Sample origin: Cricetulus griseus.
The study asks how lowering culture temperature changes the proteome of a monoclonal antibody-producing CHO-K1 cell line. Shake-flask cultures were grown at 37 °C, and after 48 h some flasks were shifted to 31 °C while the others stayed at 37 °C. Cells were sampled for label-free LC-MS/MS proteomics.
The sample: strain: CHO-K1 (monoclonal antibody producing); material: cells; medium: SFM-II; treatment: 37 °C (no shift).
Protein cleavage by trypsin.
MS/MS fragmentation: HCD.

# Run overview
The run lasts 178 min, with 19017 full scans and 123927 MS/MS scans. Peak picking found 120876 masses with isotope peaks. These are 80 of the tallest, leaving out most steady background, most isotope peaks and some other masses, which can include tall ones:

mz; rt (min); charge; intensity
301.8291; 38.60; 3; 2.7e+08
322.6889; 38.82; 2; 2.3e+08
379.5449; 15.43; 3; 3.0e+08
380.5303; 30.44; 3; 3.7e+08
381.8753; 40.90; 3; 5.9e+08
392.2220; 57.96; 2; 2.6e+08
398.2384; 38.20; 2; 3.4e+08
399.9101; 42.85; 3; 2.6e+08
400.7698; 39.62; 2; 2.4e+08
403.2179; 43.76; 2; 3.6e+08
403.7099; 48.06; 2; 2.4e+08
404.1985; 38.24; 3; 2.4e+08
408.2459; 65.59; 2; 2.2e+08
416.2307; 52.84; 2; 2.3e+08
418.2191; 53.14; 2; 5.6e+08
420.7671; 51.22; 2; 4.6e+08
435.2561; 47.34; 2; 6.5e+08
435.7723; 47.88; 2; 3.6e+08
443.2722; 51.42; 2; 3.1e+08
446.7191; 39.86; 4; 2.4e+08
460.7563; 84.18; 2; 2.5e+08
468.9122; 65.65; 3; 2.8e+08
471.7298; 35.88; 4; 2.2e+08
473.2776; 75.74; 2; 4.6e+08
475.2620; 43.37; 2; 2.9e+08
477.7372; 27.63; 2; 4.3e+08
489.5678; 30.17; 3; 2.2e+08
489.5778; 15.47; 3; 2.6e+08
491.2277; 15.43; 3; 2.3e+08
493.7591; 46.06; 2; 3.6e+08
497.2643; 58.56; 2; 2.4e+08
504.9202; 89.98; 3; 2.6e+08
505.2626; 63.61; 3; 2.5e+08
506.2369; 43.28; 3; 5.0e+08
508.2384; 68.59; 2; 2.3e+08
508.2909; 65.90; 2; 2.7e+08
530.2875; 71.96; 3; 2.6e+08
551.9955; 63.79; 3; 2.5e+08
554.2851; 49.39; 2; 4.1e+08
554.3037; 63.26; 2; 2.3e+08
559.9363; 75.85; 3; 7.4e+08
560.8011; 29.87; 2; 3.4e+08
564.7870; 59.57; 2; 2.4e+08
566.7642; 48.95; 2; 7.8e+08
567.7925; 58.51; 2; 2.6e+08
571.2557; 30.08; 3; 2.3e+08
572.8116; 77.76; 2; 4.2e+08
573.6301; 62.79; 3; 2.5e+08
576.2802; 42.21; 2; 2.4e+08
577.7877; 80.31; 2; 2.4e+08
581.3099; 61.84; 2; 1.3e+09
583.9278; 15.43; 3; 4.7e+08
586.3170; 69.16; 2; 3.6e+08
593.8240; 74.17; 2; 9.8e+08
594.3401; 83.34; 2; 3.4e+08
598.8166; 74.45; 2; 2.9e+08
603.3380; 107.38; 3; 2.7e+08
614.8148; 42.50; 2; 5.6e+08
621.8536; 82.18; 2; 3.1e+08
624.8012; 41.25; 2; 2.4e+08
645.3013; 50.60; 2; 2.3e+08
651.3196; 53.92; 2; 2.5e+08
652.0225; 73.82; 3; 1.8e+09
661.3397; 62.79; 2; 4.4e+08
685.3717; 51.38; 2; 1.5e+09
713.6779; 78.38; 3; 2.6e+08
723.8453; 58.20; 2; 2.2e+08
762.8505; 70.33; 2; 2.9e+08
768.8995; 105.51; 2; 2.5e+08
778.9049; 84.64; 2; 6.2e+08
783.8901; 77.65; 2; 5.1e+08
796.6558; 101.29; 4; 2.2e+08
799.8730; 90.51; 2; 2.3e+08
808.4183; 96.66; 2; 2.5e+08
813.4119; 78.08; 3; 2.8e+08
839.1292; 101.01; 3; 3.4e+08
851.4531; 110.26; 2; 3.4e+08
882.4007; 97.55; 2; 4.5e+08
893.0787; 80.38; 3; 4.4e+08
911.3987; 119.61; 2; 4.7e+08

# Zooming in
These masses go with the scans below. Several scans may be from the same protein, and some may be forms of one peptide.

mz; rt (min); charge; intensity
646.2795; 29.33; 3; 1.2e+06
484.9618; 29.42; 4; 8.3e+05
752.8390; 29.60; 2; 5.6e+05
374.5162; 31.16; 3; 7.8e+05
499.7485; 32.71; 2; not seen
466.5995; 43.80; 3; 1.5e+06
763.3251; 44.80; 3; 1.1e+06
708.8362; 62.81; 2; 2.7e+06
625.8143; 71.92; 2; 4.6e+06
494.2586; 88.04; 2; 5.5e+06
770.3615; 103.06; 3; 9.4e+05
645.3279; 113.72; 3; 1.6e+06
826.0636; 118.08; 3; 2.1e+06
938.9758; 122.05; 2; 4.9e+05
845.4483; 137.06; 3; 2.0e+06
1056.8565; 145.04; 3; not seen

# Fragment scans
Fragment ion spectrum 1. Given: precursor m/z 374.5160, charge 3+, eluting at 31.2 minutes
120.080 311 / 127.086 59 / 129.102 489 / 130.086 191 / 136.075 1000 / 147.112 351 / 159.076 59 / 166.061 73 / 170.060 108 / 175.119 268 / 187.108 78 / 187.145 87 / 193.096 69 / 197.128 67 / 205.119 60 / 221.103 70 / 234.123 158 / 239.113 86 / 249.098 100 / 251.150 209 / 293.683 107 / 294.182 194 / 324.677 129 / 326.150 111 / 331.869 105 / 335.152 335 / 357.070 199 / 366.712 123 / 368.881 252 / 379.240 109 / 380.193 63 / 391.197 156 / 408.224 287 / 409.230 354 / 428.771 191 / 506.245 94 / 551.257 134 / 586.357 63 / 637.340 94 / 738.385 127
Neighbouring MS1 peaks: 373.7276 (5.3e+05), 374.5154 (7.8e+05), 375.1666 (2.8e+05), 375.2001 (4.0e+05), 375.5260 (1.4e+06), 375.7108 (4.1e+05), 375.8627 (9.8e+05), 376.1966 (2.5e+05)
Possible identities: {"IHENGYNFK": "99%"}
Source protein: NEK6-subfamily protein kinase (Nek7, A0A9J7G443)
Fragment ions: 136.075 imm. Y | 129.102 y1-H2O | 147.112 y1 | 120.080 imm. F | 408.224 y3 | 251.150 b2 | 294.182 y2 | 130.086 y1-NH3 | 391.197 y3-NH3 | 551.257 b5 | 380.193 b3

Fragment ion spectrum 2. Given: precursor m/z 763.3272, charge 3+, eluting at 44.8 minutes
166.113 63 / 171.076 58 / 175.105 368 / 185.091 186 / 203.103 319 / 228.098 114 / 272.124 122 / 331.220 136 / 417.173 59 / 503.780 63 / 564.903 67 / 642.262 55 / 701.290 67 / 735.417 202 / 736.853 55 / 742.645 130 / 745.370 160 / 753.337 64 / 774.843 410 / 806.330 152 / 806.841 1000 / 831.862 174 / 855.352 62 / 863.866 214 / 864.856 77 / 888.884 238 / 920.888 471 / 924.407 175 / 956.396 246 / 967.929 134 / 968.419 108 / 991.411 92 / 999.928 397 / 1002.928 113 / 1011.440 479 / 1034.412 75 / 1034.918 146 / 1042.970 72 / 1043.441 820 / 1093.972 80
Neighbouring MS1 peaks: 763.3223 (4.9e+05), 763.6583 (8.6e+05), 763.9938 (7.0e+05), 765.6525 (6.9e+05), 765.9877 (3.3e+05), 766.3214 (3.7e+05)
Possible identities: {"TTSSANNPNLM[Oxidation]YQDEC[Carbamidomethyl]DRR": "99%"}
Source protein: RNA helicase (Ddx17, G3IJD1)
Fragment ions: 806.841 y12++ | 1043.441 y17++ | 1011.440 y17-CH4SO++ | 920.888 y14++ | 774.843 y12-CH4SO++ | 999.928 y16++ | 175.105 a2 | 203.103 b2 | 956.396 y15++ | 888.884 y14-CH4SO++ | 863.866 y13++ | 185.091 b2-H2O | 924.407 y15-CH4SO++ | 831.862 y13-CH4SO++ | 1034.918 y17-NH3++ | 331.220 y2 | 967.929 y16-CH4SO++ | 272.124 b3-H2O | 991.411 y16-NH3++ | 1093.972 y18++ | 701.290 y10++ | 166.113 y2++ | 855.352 y13-NH3++

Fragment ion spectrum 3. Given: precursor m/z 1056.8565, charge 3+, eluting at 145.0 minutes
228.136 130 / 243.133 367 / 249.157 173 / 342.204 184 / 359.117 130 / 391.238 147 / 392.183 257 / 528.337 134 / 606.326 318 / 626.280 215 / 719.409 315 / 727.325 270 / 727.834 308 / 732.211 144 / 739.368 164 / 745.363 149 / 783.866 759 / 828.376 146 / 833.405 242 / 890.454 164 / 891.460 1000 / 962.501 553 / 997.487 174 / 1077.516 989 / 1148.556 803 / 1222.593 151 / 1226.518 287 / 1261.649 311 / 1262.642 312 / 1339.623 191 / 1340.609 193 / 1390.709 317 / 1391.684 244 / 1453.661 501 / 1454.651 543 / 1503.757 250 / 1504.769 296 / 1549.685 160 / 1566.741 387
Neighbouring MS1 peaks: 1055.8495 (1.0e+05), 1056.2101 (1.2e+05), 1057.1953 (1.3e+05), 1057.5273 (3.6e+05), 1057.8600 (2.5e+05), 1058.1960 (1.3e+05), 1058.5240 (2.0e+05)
Possible identities: {"YLDSFIEDNELNIVLELADAGDLSQMIK": "99%"}
Source protein: a variant or close relative of NEK6-subfamily protein kinase (Nek7, A0A9J7G443)
Fragment ions: 891.460 y8 | 1077.516 y10 | 1148.556 y11 | 962.501 y9 | 1453.661 b12 | 1566.741 b13 | 243.133 int. IE | 606.326 y5 | 1390.709 y13 | 719.409 y6 | 1262.642 y12 isotope | 1261.649 y12 | 1504.769 y14 isotope | 1226.518 b10 | 392.183 b3 | 1503.757 y14 | 626.280 b5 | 1339.623 b11 | 342.204 int. VLE | 249.157 a2 | 739.368 b6 | 1549.685 b13-NH3 | 391.238 y3 | 228.136 int. LN

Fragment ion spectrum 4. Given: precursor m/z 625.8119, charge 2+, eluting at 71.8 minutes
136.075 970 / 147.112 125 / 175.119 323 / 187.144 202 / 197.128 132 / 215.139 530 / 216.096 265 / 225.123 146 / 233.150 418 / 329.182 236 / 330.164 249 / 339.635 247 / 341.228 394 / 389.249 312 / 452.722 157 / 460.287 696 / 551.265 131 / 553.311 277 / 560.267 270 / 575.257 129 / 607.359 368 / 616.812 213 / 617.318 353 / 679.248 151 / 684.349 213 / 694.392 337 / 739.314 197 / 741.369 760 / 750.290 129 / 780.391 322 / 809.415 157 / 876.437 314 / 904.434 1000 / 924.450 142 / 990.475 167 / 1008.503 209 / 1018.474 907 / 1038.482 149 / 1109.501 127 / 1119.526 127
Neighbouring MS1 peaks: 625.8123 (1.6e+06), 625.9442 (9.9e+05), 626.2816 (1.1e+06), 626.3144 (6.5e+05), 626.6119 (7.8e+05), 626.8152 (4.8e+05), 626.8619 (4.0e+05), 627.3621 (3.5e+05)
Possible identities: {"ALRPDMGYNTL": "99%"}
Source protein: NEK6-subfamily protein kinase (Nek7, A0A9J7G443)
Fragment ions: 904.434 b8 | 136.075 imm. Y | 1018.474 b9 | 741.369 b7 | 215.139 y2-H2O | 233.150 y2 | 341.228 b3 | 876.437 a8 | 553.311 b5 | 560.267 b10++ | 216.096 int. NT | 330.164 y3-NH3 | 329.182 y3-H2O | 616.812 precursor-H2O++ | 684.349 b6 | 452.722 b8++ | 551.265 b10-H2O++ | 1119.526 b10

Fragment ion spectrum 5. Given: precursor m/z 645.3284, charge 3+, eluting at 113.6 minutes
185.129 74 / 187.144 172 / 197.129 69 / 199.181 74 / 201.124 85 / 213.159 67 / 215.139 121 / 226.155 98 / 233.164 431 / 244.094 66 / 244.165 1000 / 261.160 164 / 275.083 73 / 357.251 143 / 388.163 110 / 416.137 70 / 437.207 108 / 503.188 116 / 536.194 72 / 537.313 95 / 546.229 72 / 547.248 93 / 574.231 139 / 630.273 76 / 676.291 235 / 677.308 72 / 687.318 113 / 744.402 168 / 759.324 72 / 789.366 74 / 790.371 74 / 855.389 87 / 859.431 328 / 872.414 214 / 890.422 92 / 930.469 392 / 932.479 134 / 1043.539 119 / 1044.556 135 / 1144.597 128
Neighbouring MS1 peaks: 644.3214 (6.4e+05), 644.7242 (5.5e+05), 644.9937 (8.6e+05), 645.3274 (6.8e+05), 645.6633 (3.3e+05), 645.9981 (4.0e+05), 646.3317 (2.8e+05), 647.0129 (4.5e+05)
Possible identities: {"FLDGNELTLADC[Carbamidomethyl]NLLPK with an M+1 precursor": "90%"}
Source protein: Chloride intracellular channel protein (Clic1, A0A9J7HCK9)
Fragment ions: 244.165 y2 | 233.164 a2 | 930.469 y8 | 859.431 y7 | 676.291 b6 | 872.414 b8-H2O | 187.144 int. LT-CO | 744.402 y6 | 261.160 b2 | 357.251 y3 | 1144.597 y10 | 215.139 int. LT | 503.188 int. DC[Carbamidomethyl]NL | 388.163 int. C[Carbamidomethyl]NL | 226.155 y2-H2O | 547.248 b5 | 890.422 b8 | 185.129 int. LA | 790.371 b7 isotope | 789.366 b7 | 416.137 int. DGNE | 197.129 int. LT-H2O | 244.094 int. NE

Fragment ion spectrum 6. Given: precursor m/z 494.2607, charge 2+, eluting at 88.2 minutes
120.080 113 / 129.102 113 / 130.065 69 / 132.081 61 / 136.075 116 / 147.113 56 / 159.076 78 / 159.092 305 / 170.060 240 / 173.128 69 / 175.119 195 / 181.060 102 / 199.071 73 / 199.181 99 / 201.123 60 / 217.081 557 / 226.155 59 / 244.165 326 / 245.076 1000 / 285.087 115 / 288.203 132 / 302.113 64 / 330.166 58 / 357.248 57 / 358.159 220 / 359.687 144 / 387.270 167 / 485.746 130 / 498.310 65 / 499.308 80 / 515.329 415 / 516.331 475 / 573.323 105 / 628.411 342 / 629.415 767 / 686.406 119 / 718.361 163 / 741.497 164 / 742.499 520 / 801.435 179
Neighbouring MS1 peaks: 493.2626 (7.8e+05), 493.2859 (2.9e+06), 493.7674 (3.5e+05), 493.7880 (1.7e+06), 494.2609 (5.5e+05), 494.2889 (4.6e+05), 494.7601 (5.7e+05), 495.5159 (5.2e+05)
Possible identities: {"WDLSELPK": "99%"}
Source protein: RNA helicase (Ddx17, G3IJD1)
Fragment ions: 244.165 y2 | 159.092 imm. W | 801.435 y7 | 485.746 precursor-NH3++ | 686.406 y6 | 129.102 y1-H2O | 573.323 y5 | 302.113 b2 | 226.155 y2-H2O | 357.248 y3 | 147.113 y1
Looks chimeric with: DELLQVLR/2 at m/z 493.29, with 175.119 y1 | 245.076 b2 | 288.203 y2 | 358.159 b3 | 387.270 y3 | 515.329 y4 | 628.411 y5 | 741.497 y6

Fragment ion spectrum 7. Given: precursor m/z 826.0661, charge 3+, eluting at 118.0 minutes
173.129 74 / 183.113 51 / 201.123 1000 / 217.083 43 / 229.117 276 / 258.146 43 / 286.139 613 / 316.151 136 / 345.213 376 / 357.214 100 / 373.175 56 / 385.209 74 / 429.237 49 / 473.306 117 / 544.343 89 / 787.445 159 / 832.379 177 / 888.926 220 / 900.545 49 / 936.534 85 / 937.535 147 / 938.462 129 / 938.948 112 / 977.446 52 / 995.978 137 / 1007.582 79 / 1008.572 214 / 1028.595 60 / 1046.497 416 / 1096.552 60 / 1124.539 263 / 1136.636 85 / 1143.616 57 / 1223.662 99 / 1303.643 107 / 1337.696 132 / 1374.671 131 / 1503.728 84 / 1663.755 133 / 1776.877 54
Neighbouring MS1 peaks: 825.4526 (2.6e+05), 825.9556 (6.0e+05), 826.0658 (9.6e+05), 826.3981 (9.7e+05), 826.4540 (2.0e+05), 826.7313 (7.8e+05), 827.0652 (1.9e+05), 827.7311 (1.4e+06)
Possible identities: {"DLGVTDVLC[Carbamidomethyl]EAC[Carbamidomethyl]DQLGWAKPTK": "99%"}
Source protein: Probable ATP-dependent RNA helicase DDX47 (Ddx47, A0A8C2MCS3)
Fragment ions: 201.123 a2 | 286.139 b3 | 1046.497 y18++ | 345.213 y3 | 229.117 b2 | 1124.539 y20++ | 888.926 y15++ | 832.379 y14++ | 787.445 y7 | 995.978 y17++ | 316.151 int. VTD | 1663.755 y14 | 1374.671 y12 | 938.462 y16++ | 473.306 y4 | 1303.643 y11 | 357.214 a4 | 544.343 y5 | 1503.728 y13 | 385.209 b4 | 1028.595 y9 | 1143.616 y10 | 429.237 int. TDVL | 900.545 y8 | 258.146 a3 | 217.083 int. TD

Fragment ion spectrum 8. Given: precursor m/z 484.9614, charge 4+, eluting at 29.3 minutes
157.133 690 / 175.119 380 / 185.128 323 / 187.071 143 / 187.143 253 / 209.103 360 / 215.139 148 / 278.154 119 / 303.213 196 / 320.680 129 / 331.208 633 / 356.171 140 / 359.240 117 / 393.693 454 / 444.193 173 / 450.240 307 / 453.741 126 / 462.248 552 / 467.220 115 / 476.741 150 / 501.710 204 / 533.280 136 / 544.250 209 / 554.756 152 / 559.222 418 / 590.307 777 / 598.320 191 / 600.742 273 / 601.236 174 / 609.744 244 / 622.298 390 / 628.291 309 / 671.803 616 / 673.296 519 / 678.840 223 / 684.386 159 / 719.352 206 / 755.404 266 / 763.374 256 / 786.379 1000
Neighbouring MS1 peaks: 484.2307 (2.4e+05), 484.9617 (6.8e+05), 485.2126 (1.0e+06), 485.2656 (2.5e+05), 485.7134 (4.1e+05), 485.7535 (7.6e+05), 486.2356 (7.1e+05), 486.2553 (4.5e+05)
Possible identities: {"KREDAGDDDDTEGAMGVR": "99%"}
Source protein: Probable ATP-dependent RNA helicase DDX47 (Ddx47, A0A8C2MCS3)
Fragment ions: 590.307 y6 | 331.208 y3 | 462.248 y4 | 559.222 b10++ | 175.119 y1 | 600.742 b11-H2O++ | 609.744 b11++ | 719.352 y7 | 501.710 b9++ | 601.236 b11-NH3++ | 444.193 b8++ | 533.280 y5

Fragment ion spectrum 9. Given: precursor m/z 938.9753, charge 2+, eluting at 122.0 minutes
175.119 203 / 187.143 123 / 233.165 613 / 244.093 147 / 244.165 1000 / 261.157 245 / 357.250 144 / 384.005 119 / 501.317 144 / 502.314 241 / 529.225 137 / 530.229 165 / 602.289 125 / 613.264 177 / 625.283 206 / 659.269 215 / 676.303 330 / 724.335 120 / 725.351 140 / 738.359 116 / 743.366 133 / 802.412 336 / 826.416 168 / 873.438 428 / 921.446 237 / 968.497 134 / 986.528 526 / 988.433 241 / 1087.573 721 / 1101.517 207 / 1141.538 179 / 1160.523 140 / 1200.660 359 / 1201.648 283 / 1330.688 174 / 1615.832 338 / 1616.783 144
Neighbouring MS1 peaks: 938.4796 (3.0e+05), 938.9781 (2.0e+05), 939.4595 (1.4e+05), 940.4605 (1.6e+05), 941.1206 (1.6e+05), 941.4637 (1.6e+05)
Possible identities: {"FLDGDELTLADCNLLPK": "99%"}
Source protein: Chloride intracellular channel protein (Clic6, A0A9J7FY83)
Fragment ions: 244.165 y2 | 1087.573 y10 | 233.165 a2 | 986.528 y9 | 873.438 y8 | 1200.660 y11 | 802.412 y7 | 261.157 b2 | 659.269 b6-H2O | 530.229 b5-H2O | 357.250 y3 | 1616.783 y15

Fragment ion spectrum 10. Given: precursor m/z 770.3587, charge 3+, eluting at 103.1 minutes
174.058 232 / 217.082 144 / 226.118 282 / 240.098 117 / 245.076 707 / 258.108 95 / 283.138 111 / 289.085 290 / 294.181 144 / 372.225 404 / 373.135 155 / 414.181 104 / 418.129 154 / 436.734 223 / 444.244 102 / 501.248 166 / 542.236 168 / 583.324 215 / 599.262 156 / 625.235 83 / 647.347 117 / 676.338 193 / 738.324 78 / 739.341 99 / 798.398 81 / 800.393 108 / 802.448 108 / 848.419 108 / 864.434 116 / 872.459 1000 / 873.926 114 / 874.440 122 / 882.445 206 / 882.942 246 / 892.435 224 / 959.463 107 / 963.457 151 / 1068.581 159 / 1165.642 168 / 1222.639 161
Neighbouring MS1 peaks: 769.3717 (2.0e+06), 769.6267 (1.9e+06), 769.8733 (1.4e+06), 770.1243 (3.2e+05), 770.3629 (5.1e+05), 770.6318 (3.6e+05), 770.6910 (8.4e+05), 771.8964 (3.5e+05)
Possible identities: {"[Acetyl]-MDEQPQGMQGPPVPQFQPQK": "99%"}
Source protein: NEK6-subfamily protein kinase (Nek7, A0A9J7G443)
Fragment ions: 872.459 y7 | 245.076 int. DE | 372.225 y3 | 289.085 b2 | 226.118 int. QP | 882.942 y16++ isotope | 174.058 b1 | 436.734 y7++ | 583.324 y10++ | 882.445 y16++ | 1165.642 y10 | 542.236 int. PQGMQ | 501.248 int. PQFQ | 1222.639 y11 | 1068.581 y9 | 599.262 int. PQGMQG | 373.135 int. DEQ | 418.129 b3 | 217.082 int. DE-CO | 294.181 int. PPV | 240.098 int. EQ-H2O | 647.347 y5 | 873.926 y16-NH3++ | 283.138 int. PQG | 414.181 int. PQGM | 258.108 int. EQ | 625.235 b5-H2O

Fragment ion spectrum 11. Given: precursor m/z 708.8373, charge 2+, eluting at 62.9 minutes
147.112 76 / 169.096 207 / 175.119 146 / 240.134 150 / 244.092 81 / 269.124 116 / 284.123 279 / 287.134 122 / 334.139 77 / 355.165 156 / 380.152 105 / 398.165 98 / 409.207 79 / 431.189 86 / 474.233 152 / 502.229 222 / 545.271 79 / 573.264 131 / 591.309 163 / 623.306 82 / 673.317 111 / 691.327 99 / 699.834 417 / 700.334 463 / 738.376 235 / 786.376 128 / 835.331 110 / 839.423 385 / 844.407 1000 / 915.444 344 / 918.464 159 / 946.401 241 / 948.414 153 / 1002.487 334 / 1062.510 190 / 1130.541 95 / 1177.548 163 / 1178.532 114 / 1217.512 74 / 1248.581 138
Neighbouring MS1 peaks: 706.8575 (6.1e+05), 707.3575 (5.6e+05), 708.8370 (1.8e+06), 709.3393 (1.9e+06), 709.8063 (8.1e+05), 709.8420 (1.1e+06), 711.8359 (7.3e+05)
Possible identities: {"APADFAPQC[Carbamidomethyl]LNGR": "99%"}
Source protein: DNA-directed RNA polymerase I subunit RPA34 (A0A8C2N2E4)
Fragment ions: 844.407 y7 | 700.334 precursor-H2O++ isotope | 699.834 precursor-H2O++ | 915.444 y8 | 284.123 int. PAD | 502.229 b5 | 169.096 b2 | 1062.510 y9 | 1177.548 y10 | 355.165 b4 | 474.233 a5 | 240.134 b3 | 175.119 y1 | 1248.581 y11 | 573.264 b6 | 673.317 y12++ | 431.189 int. PADF | 545.271 a6 | 334.139 int. ADF

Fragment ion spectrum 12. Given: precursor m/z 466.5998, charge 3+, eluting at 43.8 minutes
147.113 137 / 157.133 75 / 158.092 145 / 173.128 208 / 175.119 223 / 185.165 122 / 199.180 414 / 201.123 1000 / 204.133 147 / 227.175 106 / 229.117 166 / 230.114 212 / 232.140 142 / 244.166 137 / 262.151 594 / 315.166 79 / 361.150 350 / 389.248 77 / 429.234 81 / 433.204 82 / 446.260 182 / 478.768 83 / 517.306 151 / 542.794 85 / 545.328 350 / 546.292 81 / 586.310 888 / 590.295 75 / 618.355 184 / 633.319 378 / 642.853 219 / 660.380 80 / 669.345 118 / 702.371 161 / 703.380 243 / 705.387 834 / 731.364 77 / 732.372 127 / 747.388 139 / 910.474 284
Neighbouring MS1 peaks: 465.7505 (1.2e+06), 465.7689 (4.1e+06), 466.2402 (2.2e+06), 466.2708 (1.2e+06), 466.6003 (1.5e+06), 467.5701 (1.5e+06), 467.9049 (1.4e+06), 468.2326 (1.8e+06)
Possible identities: {"LLSQVVRPQDSR": "99%"}
Source protein: Zinc finger CCCH domain-containing protein 13 isoform X1 (Zc3h13, A0A8C2M6R7)
Fragment ions: 586.310 y10++ | 262.151 y2 | 199.180 a2 | 175.119 y1 | 642.853 y11++ | 158.092 y1-NH3 | 227.175 b2 | 542.794 y9++ | 478.768 y8++ | 429.234 y7++ | 315.166 int. SQV

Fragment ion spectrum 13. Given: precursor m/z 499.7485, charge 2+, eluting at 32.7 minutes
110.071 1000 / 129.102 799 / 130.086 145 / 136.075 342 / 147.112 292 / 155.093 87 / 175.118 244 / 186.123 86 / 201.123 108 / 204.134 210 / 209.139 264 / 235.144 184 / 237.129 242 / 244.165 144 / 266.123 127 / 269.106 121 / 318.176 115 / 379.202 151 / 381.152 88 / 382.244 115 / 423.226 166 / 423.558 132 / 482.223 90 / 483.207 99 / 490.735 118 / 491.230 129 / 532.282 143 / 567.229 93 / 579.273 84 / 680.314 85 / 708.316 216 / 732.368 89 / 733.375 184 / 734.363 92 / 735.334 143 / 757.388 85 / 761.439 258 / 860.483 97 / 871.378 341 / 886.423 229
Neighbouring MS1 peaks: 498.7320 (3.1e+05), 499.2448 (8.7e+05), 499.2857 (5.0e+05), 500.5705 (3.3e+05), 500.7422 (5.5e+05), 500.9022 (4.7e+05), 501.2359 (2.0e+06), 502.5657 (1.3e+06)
Possible identities: {"[Acetyl]-AAGPQASGAAR": "90%"}
Source protein: DNA-directed RNA polymerase I subunit RPA34 (A0A8C2N2E4)
Fragment ions: 175.118 y1 | 379.202 y8++ | 532.282 y6 | 735.334 b9-H2O | 757.388 y8

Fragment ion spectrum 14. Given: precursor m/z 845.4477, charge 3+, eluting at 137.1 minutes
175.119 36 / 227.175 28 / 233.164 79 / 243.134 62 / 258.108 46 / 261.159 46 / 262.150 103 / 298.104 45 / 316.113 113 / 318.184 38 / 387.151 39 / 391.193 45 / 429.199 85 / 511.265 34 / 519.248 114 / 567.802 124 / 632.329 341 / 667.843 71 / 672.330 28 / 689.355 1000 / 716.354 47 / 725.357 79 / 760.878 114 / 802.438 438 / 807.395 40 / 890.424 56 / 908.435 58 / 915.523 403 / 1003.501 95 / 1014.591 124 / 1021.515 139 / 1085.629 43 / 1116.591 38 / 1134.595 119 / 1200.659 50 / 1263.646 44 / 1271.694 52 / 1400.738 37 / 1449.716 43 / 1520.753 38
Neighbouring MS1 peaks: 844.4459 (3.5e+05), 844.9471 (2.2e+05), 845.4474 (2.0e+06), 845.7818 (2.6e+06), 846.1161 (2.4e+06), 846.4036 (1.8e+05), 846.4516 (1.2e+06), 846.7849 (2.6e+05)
Possible identities: {"FLGATTDTTLLEADAVLLGLQESR": "99%"}
Source protein: 28S ribosomal protein S28, mitochondrial isoform X2 (Mrps28, A0A8C2MIG0)
Fragment ions: 689.355 y6 | 802.438 y7 | 915.523 y8 | 632.329 y5 | 1021.515 b10 | 1014.591 y9 | 1134.595 b11 | 519.248 y4 | 316.113 int. EAD | 262.150 y2 | 1003.501 b10-H2O | 429.199 int. LEAD | 233.164 a2 | 243.134 int. LE | 908.435 b9 | 890.424 b9-H2O | 1271.694 y12 | 1200.659 y11 | 261.159 b2 | 258.108 int. QE | 298.104 int. EAD-H2O | 391.193 y3 | 1263.646 b12 | 1085.629 y10 | 1449.716 b14 | 807.395 b8 | 387.151 int. EADA | 1116.591 b11-H2O | 318.184 b3 | 1520.753 b15 | 1400.738 y13 | 175.119 y1 | 227.175 int. LL | 672.330 y6-NH3

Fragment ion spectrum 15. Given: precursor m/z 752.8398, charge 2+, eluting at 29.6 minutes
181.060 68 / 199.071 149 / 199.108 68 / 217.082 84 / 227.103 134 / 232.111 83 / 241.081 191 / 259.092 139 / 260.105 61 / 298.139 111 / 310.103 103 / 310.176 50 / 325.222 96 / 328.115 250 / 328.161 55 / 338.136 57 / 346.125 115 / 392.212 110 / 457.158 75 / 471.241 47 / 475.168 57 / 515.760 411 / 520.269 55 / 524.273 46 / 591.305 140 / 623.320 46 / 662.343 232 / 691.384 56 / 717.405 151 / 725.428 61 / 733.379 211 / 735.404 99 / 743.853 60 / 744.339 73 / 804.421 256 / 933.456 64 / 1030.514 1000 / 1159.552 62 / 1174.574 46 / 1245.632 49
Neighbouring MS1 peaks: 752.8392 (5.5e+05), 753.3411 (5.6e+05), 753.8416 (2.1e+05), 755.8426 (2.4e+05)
Possible identities: {"ESEEPEAAAAQGSTK": "99%"}
Source protein: DNA-directed RNA polymerase I subunit RPA34 (A0A8C2N2E4)
Fragment ions: 1030.514 y11 | 515.760 y11++ | 804.421 y9 | 328.115 b3-H2O | 662.343 y7 | 733.379 y8 | 241.081 int. EE-H2O | 199.071 b2-H2O | 591.305 y6 | 259.092 int. EE | 227.103 int. EP | 346.125 b3 | 298.139 int. PEA | 392.212 y4 | 217.082 b2 | 457.158 b4-H2O | 199.108 int. EP-CO | 933.456 y10 | 1159.552 y12 | 475.168 b4 | 328.161 int. AAQG | 520.269 y5

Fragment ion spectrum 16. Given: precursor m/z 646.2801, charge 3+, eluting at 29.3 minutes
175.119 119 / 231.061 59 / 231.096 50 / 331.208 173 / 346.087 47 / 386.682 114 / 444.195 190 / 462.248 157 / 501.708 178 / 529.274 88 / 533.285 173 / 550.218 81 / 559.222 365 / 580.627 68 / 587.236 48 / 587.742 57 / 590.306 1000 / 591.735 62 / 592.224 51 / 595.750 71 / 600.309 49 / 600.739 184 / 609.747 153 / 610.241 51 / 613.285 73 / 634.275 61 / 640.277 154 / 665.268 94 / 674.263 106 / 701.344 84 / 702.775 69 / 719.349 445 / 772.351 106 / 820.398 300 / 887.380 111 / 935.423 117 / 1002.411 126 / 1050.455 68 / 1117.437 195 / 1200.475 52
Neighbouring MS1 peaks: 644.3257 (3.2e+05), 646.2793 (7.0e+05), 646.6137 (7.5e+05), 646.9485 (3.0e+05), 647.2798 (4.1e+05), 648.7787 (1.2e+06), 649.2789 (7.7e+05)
Same neutral mass as scan 8, in a different charge state and at about the same time. Shared peaks include that scan's b10++, b11++, y1, y3, y4, y5, y6 and y7.
Possible identities: {"KREDAGDDDDTEGAMGVR": "99%"}
Source protein: Probable ATP-dependent RNA helicase DDX47 (Ddx47, A0A8C2MCS3)
Fragment ions: 590.306 y6 | 719.349 y7 | 559.222 b10++ | 820.398 y8 | 1117.437 b10 | 444.195 b8++ | 600.739 b11-H2O++ | 501.708 b9++ | 533.285 y5 | 331.208 y3 | 462.248 y4 | 640.277 precursor-H2O+++ | 609.747 b11++ | 1002.411 b9 | 175.119 y1 | 935.423 y9 | 386.682 b7++ | 887.380 b8 | 772.351 b7 | 674.263 b12++ | 665.268 b12-H2O++ | 529.274 b4 | 701.344 y7-H2O | 550.218 b10-H2O++ | 702.775 b13++ | 1050.455 y10 | 231.061 int. DD | 1200.475 b11-H2O | 231.096 int. TE | 600.309 b5 | 346.087 int. DDD

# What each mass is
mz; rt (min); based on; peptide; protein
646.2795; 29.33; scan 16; KREDAGDDDDTEGAMGVR; Ddx47
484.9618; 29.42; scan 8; KREDAGDDDDTEGAMGVR; Ddx47
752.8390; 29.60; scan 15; ESEEPEAAAAQGSTK; DNA-directed RNA polymerase I subunit RPA34 (A0A8C2N2E4)
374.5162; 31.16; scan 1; IHENGYNFK; Nek7
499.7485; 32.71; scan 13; [Acetyl]-AAGPQASGAAR; DNA-directed RNA polymerase I subunit RPA34 (A0A8C2N2E4)
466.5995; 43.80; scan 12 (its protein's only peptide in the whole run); LLSQVVRPQDSR; Zc3h13 (rests on one peptide)
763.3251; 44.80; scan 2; TTSSANNPNLM[Oxidation]YQDEC[Carbamidomethyl]DRR; Ddx17
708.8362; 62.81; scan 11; APADFAPQC[Carbamidomethyl]LNGR; DNA-directed RNA polymerase I subunit RPA34 (A0A8C2N2E4)
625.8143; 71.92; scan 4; ALRPDMGYNTL; Nek7
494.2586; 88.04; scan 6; WDLSELPK; Ddx17
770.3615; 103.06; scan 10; [Acetyl]-MDEQPQGMQGPPVPQFQPQK; Nek7
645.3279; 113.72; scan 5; FLDGNELTLADC[Carbamidomethyl]NLLPK with an M+1 precursor; Clic1
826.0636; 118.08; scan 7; DLGVTDVLC[Carbamidomethyl]EAC[Carbamidomethyl]DQLGWAKPTK; Ddx47
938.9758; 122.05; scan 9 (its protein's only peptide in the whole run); FLDGDELTLADCNLLPK; Clic6 (rests on one peptide)
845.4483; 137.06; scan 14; FLGATTDTTLLEADAVLLGLQESR; Mrps28
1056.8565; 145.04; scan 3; YLDSFIEDNELNIVLELADAGDLSQMIK; a variant or close relative of Nek7

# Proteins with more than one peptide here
- Scans 1, 3, 4 and 10: 4 peptides of NEK6-subfamily protein kinase (Nek7, A0A9J7G443) or of its close relatives.
- Scans 2 and 6: 2 peptides of RNA helicase (Ddx17, G3IJD1). These scans cover residues 43-50 and 492-510 of its 652 residues.
- Scans 7, 8 and 16: 2 peptides of Probable ATP-dependent RNA helicase DDX47 (Ddx47, A0A8C2MCS3). These scans cover residues 28-49 and 424-441 of its 455 residues.
- Scans 11, 13 and 15: 3 peptides of DNA-directed RNA polymerase I subunit RPA34 (A0A8C2N2E4). These scans cover residues 2-12, 48-60 and 423-437 of its 450 residues.